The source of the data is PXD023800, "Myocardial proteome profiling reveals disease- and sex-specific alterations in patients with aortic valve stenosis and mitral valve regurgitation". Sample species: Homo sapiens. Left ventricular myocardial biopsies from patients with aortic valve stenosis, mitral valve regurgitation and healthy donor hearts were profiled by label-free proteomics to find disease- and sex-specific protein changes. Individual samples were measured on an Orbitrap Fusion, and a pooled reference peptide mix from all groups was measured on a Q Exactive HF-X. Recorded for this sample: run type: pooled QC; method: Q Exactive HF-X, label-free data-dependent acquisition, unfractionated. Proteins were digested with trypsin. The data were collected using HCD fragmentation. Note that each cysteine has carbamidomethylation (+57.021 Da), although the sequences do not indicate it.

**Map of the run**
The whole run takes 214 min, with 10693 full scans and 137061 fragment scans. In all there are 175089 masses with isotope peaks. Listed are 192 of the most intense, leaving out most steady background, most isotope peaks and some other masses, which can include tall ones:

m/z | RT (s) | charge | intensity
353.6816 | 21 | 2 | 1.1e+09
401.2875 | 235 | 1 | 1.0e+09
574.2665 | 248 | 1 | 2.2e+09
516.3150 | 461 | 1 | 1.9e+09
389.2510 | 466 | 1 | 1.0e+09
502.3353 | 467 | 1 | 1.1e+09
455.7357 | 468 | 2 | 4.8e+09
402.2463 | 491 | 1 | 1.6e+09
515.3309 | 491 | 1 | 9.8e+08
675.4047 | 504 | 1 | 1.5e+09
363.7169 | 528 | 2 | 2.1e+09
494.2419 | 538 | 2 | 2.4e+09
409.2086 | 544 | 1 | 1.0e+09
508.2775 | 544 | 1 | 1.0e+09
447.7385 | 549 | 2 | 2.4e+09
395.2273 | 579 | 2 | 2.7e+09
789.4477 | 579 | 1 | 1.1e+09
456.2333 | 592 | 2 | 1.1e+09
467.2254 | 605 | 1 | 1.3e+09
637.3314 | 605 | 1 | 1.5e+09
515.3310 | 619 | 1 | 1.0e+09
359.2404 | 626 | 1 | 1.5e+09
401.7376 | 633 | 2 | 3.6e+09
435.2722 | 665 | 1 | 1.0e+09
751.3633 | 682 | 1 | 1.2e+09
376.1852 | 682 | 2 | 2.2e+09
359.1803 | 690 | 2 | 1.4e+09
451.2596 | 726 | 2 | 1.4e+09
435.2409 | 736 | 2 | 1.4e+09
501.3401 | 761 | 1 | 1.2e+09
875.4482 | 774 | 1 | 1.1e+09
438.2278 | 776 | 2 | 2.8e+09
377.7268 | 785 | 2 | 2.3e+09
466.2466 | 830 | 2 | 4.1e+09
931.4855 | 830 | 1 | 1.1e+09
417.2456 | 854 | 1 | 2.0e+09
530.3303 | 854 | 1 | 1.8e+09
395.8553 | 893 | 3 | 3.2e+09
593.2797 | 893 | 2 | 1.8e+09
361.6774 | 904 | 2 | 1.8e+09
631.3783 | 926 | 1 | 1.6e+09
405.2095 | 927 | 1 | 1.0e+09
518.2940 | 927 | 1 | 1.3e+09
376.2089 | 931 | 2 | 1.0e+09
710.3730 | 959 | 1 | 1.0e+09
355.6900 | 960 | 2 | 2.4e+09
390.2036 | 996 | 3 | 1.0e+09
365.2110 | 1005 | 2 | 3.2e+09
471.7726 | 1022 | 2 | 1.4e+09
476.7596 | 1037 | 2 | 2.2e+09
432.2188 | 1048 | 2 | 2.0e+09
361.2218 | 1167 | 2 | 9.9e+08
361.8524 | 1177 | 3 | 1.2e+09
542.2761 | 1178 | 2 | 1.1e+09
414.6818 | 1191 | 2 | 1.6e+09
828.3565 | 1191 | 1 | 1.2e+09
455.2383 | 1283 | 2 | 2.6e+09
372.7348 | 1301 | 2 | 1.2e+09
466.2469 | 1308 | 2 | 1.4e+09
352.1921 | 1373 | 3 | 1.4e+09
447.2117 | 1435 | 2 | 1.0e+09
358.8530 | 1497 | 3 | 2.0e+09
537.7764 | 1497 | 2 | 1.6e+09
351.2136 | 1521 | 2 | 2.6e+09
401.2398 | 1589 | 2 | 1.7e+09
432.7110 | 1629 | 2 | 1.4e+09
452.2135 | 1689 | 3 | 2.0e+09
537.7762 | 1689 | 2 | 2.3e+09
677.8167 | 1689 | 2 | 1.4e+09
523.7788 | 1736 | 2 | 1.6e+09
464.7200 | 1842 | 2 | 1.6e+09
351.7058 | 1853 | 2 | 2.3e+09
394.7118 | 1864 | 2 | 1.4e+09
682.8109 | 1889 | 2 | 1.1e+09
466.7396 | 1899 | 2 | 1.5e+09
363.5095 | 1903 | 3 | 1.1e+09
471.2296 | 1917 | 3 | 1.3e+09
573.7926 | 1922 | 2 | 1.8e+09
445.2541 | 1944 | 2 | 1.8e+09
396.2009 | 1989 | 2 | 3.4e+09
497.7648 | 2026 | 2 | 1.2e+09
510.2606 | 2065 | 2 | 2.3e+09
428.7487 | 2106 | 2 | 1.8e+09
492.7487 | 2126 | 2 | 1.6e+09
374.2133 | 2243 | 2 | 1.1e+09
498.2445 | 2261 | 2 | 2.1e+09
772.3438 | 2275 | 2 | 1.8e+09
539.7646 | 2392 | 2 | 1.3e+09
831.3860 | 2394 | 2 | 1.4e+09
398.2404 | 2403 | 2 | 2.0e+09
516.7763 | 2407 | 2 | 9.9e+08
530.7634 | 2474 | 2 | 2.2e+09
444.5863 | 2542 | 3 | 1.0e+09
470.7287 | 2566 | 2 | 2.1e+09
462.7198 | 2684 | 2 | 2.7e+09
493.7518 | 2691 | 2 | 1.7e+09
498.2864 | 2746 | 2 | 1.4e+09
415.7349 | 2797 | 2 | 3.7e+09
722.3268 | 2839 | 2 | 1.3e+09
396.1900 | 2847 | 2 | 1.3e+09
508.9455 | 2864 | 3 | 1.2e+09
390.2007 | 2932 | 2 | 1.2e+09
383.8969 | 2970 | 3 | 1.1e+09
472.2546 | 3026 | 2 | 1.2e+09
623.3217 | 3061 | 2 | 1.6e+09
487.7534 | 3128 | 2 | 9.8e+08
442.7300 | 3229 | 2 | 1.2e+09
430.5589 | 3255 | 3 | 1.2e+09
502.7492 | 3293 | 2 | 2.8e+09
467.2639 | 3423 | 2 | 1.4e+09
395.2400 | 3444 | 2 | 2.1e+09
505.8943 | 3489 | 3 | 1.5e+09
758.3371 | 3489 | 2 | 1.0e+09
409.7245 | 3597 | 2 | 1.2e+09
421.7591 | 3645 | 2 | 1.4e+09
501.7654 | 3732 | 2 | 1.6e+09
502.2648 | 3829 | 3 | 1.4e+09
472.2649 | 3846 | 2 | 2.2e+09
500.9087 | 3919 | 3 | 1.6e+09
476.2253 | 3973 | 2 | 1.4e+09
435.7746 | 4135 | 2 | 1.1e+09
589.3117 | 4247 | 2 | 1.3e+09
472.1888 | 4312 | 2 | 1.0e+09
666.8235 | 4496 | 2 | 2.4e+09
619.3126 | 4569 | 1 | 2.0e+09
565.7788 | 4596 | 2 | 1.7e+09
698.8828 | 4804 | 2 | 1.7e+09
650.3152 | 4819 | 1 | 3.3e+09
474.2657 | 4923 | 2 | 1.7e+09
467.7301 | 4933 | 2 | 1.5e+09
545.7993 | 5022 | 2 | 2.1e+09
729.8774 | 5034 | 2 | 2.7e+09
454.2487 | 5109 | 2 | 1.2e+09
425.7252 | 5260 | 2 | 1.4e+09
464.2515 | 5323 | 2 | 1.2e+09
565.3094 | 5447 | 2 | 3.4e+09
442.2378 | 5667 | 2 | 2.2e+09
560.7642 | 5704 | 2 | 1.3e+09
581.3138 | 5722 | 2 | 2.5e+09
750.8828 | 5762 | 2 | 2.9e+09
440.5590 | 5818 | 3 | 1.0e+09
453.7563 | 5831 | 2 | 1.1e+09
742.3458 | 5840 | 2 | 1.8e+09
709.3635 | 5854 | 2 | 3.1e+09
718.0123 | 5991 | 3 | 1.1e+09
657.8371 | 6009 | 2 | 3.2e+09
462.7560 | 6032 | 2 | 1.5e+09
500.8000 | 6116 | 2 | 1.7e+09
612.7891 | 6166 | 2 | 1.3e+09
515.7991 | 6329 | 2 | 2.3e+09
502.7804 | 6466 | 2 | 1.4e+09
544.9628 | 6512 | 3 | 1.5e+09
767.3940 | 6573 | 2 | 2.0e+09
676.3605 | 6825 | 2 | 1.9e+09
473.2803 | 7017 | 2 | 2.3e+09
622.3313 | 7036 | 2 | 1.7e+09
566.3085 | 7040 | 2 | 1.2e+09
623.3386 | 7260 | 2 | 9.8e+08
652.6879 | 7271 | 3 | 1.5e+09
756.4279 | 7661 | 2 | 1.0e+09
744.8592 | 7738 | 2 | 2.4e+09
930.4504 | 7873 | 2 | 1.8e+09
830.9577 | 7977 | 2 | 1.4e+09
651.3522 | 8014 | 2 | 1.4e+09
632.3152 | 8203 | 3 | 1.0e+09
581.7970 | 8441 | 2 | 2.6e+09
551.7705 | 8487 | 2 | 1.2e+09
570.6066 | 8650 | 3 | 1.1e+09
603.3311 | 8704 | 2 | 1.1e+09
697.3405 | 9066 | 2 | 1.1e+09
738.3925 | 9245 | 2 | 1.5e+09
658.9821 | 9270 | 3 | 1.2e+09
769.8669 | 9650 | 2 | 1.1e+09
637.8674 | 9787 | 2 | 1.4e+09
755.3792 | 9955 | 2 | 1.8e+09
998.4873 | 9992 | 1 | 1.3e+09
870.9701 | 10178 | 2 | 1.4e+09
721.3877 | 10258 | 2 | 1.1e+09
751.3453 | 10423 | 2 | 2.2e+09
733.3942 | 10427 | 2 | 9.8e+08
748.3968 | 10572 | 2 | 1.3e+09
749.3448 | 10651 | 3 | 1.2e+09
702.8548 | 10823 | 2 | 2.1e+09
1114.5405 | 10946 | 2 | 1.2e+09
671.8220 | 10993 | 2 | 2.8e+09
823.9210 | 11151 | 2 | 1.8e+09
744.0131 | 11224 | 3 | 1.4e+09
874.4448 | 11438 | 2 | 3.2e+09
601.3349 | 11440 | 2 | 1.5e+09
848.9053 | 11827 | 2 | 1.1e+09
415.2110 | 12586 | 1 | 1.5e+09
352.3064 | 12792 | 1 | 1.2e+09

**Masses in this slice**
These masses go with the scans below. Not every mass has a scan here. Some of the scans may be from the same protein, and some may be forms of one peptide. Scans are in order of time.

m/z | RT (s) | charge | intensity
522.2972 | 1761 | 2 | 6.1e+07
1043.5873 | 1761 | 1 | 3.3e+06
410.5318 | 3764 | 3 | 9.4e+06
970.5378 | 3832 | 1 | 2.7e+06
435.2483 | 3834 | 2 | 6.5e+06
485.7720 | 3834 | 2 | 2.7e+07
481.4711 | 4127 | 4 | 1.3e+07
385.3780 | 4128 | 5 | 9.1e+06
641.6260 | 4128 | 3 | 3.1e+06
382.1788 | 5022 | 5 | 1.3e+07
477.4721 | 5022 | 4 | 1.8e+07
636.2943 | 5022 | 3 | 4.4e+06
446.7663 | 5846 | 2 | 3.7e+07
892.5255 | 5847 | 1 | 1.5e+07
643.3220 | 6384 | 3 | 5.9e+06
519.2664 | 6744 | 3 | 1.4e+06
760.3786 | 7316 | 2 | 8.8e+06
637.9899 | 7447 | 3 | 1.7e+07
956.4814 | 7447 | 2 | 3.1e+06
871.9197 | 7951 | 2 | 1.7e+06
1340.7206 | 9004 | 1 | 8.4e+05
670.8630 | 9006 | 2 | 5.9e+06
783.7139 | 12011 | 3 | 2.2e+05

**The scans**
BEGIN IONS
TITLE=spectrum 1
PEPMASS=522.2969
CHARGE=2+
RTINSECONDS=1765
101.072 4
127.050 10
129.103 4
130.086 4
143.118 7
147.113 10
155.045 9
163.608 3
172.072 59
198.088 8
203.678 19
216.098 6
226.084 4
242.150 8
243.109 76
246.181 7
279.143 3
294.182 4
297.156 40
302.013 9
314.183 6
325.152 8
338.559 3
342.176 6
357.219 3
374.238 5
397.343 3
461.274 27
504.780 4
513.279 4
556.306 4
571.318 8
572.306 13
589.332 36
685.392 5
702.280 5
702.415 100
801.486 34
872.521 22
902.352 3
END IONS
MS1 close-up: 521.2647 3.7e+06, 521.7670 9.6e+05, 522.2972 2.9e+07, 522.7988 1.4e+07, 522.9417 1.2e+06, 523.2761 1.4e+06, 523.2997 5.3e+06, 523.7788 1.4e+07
Sequences that fit:
* GNAVLQSQVK - 99%
Marked peaks:
- y6, 702.415
- b3, 243.109
- b2, 172.072
- y5, 589.332
- y7, 801.486
- y4, 461.274
- y8, 872.521
- y5-17, 572.306
- y1, 147.113
- b2-17, 155.045
- b4-17, 325.152
- y5-18, 571.318
- int. LQ, 242.150
- int. QS-18, 198.088
- y2, 246.181
- a4, 314.183
- int. QS, 216.098
- b4, 342.176
- y6-17, 685.392
- y3, 374.238
- y1-18, 129.103
- imm. Q, 101.072
- y1-17, 130.086
- b3-17, 226.084

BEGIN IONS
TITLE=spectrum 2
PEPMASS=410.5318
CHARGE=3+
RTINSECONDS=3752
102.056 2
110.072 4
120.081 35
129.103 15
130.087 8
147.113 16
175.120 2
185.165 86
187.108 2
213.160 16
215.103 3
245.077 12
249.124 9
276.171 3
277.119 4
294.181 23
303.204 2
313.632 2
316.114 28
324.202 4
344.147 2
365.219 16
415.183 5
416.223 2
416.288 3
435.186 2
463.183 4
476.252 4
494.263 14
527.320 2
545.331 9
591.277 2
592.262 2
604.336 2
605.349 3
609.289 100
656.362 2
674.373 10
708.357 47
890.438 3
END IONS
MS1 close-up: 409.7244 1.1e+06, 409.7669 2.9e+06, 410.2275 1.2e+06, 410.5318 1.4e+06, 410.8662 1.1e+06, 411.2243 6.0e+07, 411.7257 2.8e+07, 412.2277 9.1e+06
Sequences that fit: unidentified

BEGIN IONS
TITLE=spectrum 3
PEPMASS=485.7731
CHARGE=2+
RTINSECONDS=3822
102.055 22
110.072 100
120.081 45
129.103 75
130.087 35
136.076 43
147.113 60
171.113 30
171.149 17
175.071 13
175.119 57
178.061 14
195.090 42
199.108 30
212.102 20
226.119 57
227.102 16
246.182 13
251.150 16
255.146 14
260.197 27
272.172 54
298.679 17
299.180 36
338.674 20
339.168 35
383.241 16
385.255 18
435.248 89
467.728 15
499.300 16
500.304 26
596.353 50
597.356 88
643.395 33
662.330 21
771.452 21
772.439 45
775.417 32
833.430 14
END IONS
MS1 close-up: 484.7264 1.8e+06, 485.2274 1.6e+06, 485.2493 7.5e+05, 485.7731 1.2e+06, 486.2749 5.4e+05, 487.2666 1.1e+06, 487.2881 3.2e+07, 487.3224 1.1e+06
Sequences that fit:
* TPEFLHVK - 99%
Marked peaks:
- imm. H, 110.072
- y7^2, 435.248
- y1-18, 129.103
- y1, 147.113
- y6, 772.439
- imm. F, 120.081
- y1-17, 130.087
- y5, 643.395
- b2, 199.108
- a2, 171.113
- imm. E, 102.055
- y3, 383.241
- y2, 246.182

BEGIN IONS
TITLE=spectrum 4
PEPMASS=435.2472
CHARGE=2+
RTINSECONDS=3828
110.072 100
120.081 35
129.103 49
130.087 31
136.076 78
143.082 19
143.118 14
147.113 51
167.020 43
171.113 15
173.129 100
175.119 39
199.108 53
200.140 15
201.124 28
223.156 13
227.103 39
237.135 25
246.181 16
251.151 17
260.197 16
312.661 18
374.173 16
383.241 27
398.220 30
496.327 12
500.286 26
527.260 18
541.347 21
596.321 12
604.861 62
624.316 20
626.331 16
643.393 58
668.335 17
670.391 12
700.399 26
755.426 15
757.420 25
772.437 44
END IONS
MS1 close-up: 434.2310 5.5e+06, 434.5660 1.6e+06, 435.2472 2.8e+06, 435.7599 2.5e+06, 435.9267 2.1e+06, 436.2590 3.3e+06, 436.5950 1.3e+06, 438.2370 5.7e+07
Relative to scan 3, this peptide measures about 101.05 Da lighter. The two peak together, so the shorter may have broken off the longer in the ion source. The peaks in common include that scan's y1, y2, y3, y5 and y6.
Sequences that fit:
* PEFLHVK - 99%
Marked peaks:
- imm. H, 110.072
- y5, 643.393
- a2, 199.108
- y1, 147.113
- y1-18, 129.103
- y6, 772.437
- b2, 227.103
- imm. F, 120.081
- y1-17, 130.087
- int. FLH, 398.220
- y3, 383.241
- int. HV, 237.135
- b5, 624.316
- b5^2, 312.661
- int. EFLH, 527.260
- int. LH, 251.151
- b3, 374.173
- y2, 246.181
- int. LH-28, 223.156
- a5, 596.321
- y4, 496.327

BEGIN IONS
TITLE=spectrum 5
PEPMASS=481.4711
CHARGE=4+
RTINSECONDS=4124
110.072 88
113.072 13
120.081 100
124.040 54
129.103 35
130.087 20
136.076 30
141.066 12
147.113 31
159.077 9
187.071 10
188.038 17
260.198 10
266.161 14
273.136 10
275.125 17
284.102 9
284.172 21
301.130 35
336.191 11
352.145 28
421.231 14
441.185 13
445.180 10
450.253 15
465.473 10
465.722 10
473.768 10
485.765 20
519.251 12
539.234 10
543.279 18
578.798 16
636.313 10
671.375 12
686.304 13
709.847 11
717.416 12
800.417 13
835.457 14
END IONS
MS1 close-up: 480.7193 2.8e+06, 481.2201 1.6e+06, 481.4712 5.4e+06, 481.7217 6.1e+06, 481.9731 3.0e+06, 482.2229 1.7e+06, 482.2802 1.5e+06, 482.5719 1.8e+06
Sequences that fit:
* GM[Oxidation]YHFDADAVEHLHHK - 99%
Marked peaks:
- imm. F, 120.081
- imm. H, 110.072
- y1-18, 129.103
- int. YH, 301.130
- y1, 147.113
- imm. Y, 136.076
- y2, 284.172
- y8^2, 485.765
- y1-17, 130.087
- y9^2, 543.279
- int. HH, 275.125
- y10^2, 578.798
- y3, 421.231
- y2-18, 266.161
- y6, 800.417
- b4-64, 441.185
- b2-64, 141.066
- y5, 671.375
- y13^3, 519.251
- y12^2, 709.847
- y5^2, 336.191
- prec-64^4 iso1, 465.722
- int. DA, 187.071
- prec-64^4, 465.473
- int. YH-28, 273.136
- y11^2, 636.313
- int. DA-28, 159.077

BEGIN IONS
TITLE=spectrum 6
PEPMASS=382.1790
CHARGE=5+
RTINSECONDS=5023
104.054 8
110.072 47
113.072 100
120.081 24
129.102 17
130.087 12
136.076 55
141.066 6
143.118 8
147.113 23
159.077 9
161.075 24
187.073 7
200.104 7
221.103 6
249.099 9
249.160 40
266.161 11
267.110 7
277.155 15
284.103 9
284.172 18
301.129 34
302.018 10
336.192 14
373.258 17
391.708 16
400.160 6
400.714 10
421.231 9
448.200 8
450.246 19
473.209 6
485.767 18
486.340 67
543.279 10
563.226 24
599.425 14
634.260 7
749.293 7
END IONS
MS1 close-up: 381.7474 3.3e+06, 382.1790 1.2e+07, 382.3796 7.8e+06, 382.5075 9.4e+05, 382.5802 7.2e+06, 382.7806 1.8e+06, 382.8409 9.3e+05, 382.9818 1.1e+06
Compared with scan 5, this peptide measures about 16.00 Da lighter. The peaks in common include that scan's y1, y2, y3, y5^2, y8^2 and y9^2.
Sequences that fit:
* GMYHFDADAVEHLHHK - 99%
Marked peaks:
- imm. Y, 136.076
- imm. H, 110.072
- int. YH, 301.129
- int. YHFD, 563.226
- a2, 161.075
- imm. F, 120.081
- y1, 147.113
- y7^2, 450.246
- y2, 284.172
- y8^2, 485.767
- y1-18, 129.102
- y6-18^2, 391.708
- y5^2, 336.192
- y1-17, 130.087
- y2-18, 266.161
- y6^2, 400.714
- y9^2, 543.279
- y3, 421.231
- int. EH-18, 249.099
- int. DA-28, 159.077
- imm. M, 104.054
- int. YHF, 448.200
- int. EH, 267.110
- int. DA, 187.073
- int. HFD, 400.160

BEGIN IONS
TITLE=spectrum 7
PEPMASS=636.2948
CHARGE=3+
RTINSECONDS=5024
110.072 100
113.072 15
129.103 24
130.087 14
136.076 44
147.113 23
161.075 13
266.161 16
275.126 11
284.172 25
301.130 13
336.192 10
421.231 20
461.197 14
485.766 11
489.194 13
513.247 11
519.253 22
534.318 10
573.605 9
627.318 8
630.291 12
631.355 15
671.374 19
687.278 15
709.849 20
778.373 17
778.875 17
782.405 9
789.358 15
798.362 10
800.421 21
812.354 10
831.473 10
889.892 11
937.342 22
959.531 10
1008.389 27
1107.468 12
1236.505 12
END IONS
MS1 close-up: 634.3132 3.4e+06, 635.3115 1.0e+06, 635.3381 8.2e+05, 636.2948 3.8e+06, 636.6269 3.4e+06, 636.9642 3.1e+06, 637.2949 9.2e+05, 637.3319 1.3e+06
Same neutral mass as scan 6, at another charge and at about the same time. Shared peaks include scan 6's y1, y2, y3, y5^2 and y8^2.
Sequences that fit:
* GMYHFDADAVEHLHHK - 99%
Marked peaks:
- imm. H, 110.072
- imm. Y, 136.076
- b9, 1008.389
- y2, 284.172
- y1-18, 129.103
- y1, 147.113
- b8, 937.342
- y13^3, 519.253
- y6, 800.421
- y3, 421.231
- y12^2, 709.849
- y5, 671.374
- y13^2 iso1, 778.875
- y13^2, 778.373
- y2-18, 266.161
- b12^2, 687.278
- y1-17, 130.087
- a4, 461.197
- b4, 489.194
- a2, 161.075
- int. YH, 301.130
- b11, 1236.505
- prec-18^3, 630.291
- b10, 1107.468
- int. HH, 275.126
- y8^2, 485.766
- b14^2, 812.354
- y5^2, 336.192
- y4, 534.318
- y14^3, 573.605
- y6-18, 782.405

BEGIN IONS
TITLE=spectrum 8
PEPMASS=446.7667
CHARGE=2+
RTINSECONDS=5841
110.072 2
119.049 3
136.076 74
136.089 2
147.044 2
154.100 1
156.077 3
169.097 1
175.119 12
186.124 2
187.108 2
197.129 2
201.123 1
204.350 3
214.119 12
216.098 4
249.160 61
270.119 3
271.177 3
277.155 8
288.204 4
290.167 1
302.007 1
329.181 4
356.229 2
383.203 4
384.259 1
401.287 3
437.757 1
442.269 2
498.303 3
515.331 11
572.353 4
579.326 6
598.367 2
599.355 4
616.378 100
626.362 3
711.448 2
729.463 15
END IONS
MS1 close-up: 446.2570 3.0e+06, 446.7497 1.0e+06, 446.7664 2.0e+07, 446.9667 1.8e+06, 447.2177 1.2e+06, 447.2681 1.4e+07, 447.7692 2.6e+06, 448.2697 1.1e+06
Sequences that fit:
* YITNLLR - 99%
Marked peaks:
- y5, 616.378
- imm. Y, 136.076
- a2, 249.160
- y6, 729.463
- y1, 175.119
- y4, 515.331
- b2, 277.155
- y5-17, 599.355
- y2, 288.204
- int. TN, 216.098
- int. ITN, 329.181
- y3, 401.287
- y4-17, 498.303
- y2-17, 271.177
- y5-18, 598.367
- int. ITNL, 442.269
- y6-18^2, 356.229
- y6-18, 711.448
- prec-18^2, 437.757
- y3-17, 384.259

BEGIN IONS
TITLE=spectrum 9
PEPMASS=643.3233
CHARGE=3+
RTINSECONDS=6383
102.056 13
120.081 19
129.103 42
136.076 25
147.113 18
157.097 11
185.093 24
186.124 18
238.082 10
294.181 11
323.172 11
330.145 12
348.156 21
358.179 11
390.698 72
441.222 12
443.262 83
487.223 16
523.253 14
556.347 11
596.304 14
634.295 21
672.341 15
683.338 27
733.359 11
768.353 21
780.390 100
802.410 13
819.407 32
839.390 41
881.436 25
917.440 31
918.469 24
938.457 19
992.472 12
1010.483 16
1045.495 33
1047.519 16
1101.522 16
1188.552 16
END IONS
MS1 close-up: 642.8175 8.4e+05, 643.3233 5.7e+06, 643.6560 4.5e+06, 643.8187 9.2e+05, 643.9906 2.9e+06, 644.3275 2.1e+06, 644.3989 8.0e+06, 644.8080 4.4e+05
Sequences that fit:
* GKPM[Oxidation]LEFVETPSYQASK - 99%
Marked peaks:
- y7, 780.390
- y7^2, 390.698
- y1-18, 129.103
- b15-17^2, 839.390
- b7, 819.407
- y6, 683.338
- imm. Y, 136.076
- y8, 881.436
- int. PS, 185.093
- b8, 918.469
- int. PSY, 348.156
- int. PM[Oxidation]LEF, 634.295
- imm. F, 120.081
- b2, 186.124
- y1, 147.113
- int. PM[Oxidation]LE, 487.223
- y9, 1010.483
- b9, 1047.519
- b6, 672.341
- y5, 596.304
- imm. E, 102.056
- y9-18, 992.472
- int. PSY-18, 330.145
- y8^2, 441.222
- int. PM[Oxidation]LEFV, 733.359
- int. PM[Oxidation]L, 358.179
- int. PS-28, 157.097

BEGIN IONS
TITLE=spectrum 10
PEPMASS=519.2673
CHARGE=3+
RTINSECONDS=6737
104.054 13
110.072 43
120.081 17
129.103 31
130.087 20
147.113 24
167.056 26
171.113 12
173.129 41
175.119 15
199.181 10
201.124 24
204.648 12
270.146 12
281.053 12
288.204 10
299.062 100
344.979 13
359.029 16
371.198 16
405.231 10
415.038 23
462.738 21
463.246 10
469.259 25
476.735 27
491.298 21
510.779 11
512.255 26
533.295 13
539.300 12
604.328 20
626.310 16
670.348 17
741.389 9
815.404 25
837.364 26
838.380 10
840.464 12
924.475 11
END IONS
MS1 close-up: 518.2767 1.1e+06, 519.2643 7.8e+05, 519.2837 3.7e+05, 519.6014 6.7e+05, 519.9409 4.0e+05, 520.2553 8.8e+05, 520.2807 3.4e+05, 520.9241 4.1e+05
Sequences that fit:
* IGRPDFEHAVEASK - 99%
Marked peaks:
- imm. H, 110.072
- y1-18, 129.103
- b8^2, 476.735
- b9^2, 512.255
- b7, 815.404
- y1, 147.113
- y1-17, 130.087
- y6, 604.328
- imm. F, 120.081
- b11^2, 626.310
- y7^2, 371.198
- y5, 533.295
- b2, 171.113
- b5^2, 270.146
- b5, 539.300
- y7, 741.389

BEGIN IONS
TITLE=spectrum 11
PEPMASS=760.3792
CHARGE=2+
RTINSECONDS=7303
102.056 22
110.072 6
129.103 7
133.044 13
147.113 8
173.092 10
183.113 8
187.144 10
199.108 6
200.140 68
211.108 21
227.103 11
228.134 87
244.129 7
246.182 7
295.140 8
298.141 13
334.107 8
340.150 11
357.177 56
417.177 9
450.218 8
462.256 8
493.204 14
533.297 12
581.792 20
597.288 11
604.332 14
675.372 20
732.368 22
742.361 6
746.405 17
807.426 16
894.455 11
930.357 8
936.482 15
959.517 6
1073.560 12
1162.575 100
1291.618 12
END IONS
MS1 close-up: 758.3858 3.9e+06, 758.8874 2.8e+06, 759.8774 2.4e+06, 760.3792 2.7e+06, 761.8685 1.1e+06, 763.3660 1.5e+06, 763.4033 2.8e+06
Sequences that fit:
* GM[Oxidation]ELNSEVLDIQR - 90%
Marked peaks:
- imm. E, 102.056
- y9, 1073.560
- b3, 334.107
- y8, 959.517

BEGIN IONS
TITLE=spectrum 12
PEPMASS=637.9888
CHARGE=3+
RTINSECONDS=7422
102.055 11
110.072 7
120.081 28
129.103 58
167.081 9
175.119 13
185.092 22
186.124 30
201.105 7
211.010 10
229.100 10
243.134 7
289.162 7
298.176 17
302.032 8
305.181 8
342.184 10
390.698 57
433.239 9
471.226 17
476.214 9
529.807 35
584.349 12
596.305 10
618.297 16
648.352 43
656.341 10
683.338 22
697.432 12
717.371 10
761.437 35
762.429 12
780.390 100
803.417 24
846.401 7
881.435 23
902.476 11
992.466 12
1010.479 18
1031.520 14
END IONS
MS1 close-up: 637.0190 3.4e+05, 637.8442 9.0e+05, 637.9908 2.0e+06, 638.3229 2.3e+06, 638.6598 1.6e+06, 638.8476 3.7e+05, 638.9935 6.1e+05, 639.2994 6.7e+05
Compared with scan 9, this peptide measures about 16.00 Da lighter. The peaks in common include that scan's b2, y5, y6, y7, y7^2, y8 and y9. Moved by the same mass: that scan's b6 to 656.341, b7 to 803.417, b8 to 902.476, b9 to 1031.520.
Sequences that fit:
* GKPMLEFVETPSYQASK - 99%
Marked peaks:
- y7, 780.390
- y1-18, 129.103
- y7^2, 390.698
- b2, 186.124
- imm. F, 120.081
- b7, 803.417
- y8, 881.435
- y6, 683.338
- int. PS, 185.092
- y9, 1010.479
- int. PMLE, 471.226
- int. PMLEF, 618.297
- b9, 1031.520
- y9-18, 992.466
- imm. E, 102.055
- b8, 902.476
- int. PM, 229.100
- b6, 656.341
- y5, 596.305
- int. PML, 342.184
- int. PS-18, 167.081
- y4, 433.239
- int. PSYQ, 476.214
- y3, 305.181
- int. PM-28, 201.105
- int. LE, 243.134

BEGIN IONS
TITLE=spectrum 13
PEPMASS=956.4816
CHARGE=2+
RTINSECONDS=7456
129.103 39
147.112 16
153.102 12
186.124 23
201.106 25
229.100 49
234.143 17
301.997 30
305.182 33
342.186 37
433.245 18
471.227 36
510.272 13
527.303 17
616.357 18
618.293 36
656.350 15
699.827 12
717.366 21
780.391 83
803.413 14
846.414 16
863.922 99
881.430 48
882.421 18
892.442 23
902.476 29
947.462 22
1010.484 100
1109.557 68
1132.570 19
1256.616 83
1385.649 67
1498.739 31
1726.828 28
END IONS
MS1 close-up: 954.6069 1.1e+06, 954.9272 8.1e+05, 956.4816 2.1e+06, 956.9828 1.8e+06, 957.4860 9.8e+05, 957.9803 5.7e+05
The same neutral mass as scan 12, in a different charge state. Recurring here: that scan's b6, b7, b8, y3, y4, y7, y8 and y9.
Sequences that fit:
* GKPMLEFVETPSYQASK - 99%
Marked peaks:
- y9, 1010.484
- y15^2, 863.922
- y11, 1256.616
- y7, 780.391
- y10, 1109.557
- y12, 1385.649
- int. PM, 229.100
- y8, 881.430
- y1-18, 129.103
- int. PML, 342.186
- int. PMLE, 471.227
- int. PMLEF, 618.293
- y3, 305.182
- y13, 1498.739
- b8, 902.476
- y15, 1726.828
- int. PM-28, 201.106
- b2, 186.124
- prec-18^2, 947.462
- int. PMLEFV, 717.366
- b10, 1132.570
- y4, 433.245
- b5, 527.303
- y2, 234.143
- y1, 147.112
- b6, 656.350
- b7, 803.413
- b5-17, 510.272

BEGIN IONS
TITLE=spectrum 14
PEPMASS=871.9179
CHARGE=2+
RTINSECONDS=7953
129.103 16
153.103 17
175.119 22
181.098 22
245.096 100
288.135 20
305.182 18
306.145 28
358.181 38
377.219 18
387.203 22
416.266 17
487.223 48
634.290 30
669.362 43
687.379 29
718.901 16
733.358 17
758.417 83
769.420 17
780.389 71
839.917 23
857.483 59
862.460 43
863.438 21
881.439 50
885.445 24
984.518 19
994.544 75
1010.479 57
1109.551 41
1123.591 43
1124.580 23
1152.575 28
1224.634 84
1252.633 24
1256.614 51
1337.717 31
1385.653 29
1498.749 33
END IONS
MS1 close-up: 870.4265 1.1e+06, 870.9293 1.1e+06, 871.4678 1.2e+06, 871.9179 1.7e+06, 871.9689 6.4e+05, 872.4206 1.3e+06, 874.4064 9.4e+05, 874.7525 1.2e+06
Compared with scan 9, this peptide measures about 185.13 Da lighter. Shared peaks include scan 9's y7, y8 and y9. Moved by the same mass: that scan's b6 to 487.223 (b4 here), b7 to 634.290 (b5 here), b8 to 733.358 (b6 here).
Sequences that fit:
* PM[Oxidation]LEFVETPSYQASK - 70%
* P[Oxidation]MLEFVETPSYQASK - 25%
Too few site-determining ions to place the modification firmly.
Marked peaks under the best match:
- b2, 245.096
- y7, 780.389
- y9, 1010.479
- y11, 1256.614
- y8, 881.439
- b4, 487.223
- b6-64, 669.362
- y10, 1109.551
- b3, 358.181
- y13, 1498.749
- b5, 634.290
- y12, 1385.653
- prec-64^2, 839.917
- b2-64, 181.098
- y8-18, 863.438
- y3, 305.182
- b6, 733.358
- y1-18, 129.103

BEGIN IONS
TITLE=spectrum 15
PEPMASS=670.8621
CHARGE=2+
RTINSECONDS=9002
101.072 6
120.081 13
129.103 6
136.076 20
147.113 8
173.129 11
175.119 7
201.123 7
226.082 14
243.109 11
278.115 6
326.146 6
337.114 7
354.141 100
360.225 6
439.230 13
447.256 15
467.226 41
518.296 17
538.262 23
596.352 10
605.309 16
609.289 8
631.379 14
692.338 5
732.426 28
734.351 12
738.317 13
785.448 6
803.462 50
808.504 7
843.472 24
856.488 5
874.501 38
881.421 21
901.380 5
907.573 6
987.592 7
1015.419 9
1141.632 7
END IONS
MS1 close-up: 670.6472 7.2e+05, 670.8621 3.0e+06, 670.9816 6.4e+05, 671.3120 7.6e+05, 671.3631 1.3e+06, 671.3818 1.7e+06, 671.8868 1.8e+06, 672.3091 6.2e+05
Sequences that fit:
* [Gln->pyro-Glu]-QNQLAATLASNVK - 99%
Marked peaks:
- b3, 354.141
- y8, 803.462
- b4, 467.226
- y9, 874.501
- y7, 732.426
- b5, 538.262
- y5, 518.296
- y4, 447.256
- b2, 226.082
- y6, 631.379
- a4, 439.230
- int. NQ, 243.109
- y1, 147.113
- b3-17, 337.114
- y10, 987.592
- y1-18, 129.103
- y3, 360.225
- imm. Q, 101.072
- y8-18, 785.448
- a3, 326.146
- y9-18, 856.488
- b7-18, 692.338

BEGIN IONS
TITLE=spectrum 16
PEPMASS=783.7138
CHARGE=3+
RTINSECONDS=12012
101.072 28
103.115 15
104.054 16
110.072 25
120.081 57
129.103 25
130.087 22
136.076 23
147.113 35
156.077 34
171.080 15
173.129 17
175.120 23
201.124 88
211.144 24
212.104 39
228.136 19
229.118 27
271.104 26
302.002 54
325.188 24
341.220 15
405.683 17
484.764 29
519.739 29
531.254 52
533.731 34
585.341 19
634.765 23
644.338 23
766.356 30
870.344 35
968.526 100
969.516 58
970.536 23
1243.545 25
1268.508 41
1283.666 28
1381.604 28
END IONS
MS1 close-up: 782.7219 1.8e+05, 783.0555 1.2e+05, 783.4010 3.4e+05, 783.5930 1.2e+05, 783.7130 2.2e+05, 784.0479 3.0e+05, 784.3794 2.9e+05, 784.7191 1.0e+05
Sequences that fit:
* DIQNM[Oxidation]HDPVSDLPNLLFLDH - 85%
Marked peaks:
- y8, 968.526
- a2, 201.124
- imm. F, 120.081
- y4, 531.254
- b11, 1268.508
- int. PN, 212.104
- b7, 870.344
- b9^2, 533.731
- y1, 156.077
- y8^2, 484.764
- y11, 1283.666
- imm. Q, 101.072
- b12, 1381.604
- b2, 229.118
- y2, 271.104
- imm. H, 110.072
- int. LP, 211.144
- int. LPN, 325.188
- b11^2, 634.765
- y5, 644.338
- int. PNLLF, 585.341
- int. NL, 228.136
- imm. M, 104.054
- int. NLL, 341.220

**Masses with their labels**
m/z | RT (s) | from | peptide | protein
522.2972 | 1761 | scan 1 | GNAVLQSQVK | NEBL
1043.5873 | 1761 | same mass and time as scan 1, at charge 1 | GNAVLQSQVK | NEBL
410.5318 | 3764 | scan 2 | not assigned | -
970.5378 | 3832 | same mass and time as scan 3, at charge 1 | TPEFLHVK | NEBL
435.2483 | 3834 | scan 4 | PEFLHVK | NEBL
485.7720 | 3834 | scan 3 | TPEFLHVK | NEBL
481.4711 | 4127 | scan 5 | GM[Oxidation]YHFDADAVEHLHHK | NEBL
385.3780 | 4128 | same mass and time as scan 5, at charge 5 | GM[Oxidation]YHFDADAVEHLHHK | NEBL
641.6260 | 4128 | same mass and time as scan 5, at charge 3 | GM[Oxidation]YHFDADAVEHLHHK | NEBL
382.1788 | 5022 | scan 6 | GMYHFDADAVEHLHHK | NEBL
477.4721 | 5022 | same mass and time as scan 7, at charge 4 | GMYHFDADAVEHLHHK | NEBL
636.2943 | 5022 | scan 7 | GMYHFDADAVEHLHHK | NEBL
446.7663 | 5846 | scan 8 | YITNLLR | NEBL
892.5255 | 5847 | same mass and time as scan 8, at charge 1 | YITNLLR | NEBL
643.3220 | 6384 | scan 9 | GKPM[Oxidation]LEFVETPSYQASK | NEBL
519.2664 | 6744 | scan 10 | IGRPDFEHAVEASK | NEBL
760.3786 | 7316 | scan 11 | GM[Oxidation]ELNSEVLDIQR | NEBL
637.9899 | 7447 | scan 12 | GKPMLEFVETPSYQASK | NEBL
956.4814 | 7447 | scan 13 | GKPMLEFVETPSYQASK | NEBL
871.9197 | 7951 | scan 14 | PM[Oxidation]LEFVETPSYQASK (site uncertain) | NEBL
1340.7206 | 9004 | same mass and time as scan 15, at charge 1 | [Gln->pyro-Glu]-QNQLAATLASNVK | NEBL
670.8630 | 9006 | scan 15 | [Gln->pyro-Glu]-QNQLAATLASNVK | NEBL
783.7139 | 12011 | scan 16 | DIQNM[Oxidation]HDPVSDLPNLLFLDH | NEBL

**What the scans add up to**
- Scans 1, 3, 4, 5, 6, 7, 8, 9, 10, 11, 12, 13, 14, 15 and 16: 11 peptides of Nebulette (NEBL, O76041). These scans cover residues 211-224, 256-268, 272-291, 313-338, 348-364, 394-408 and 424-436 of its 1014 residues.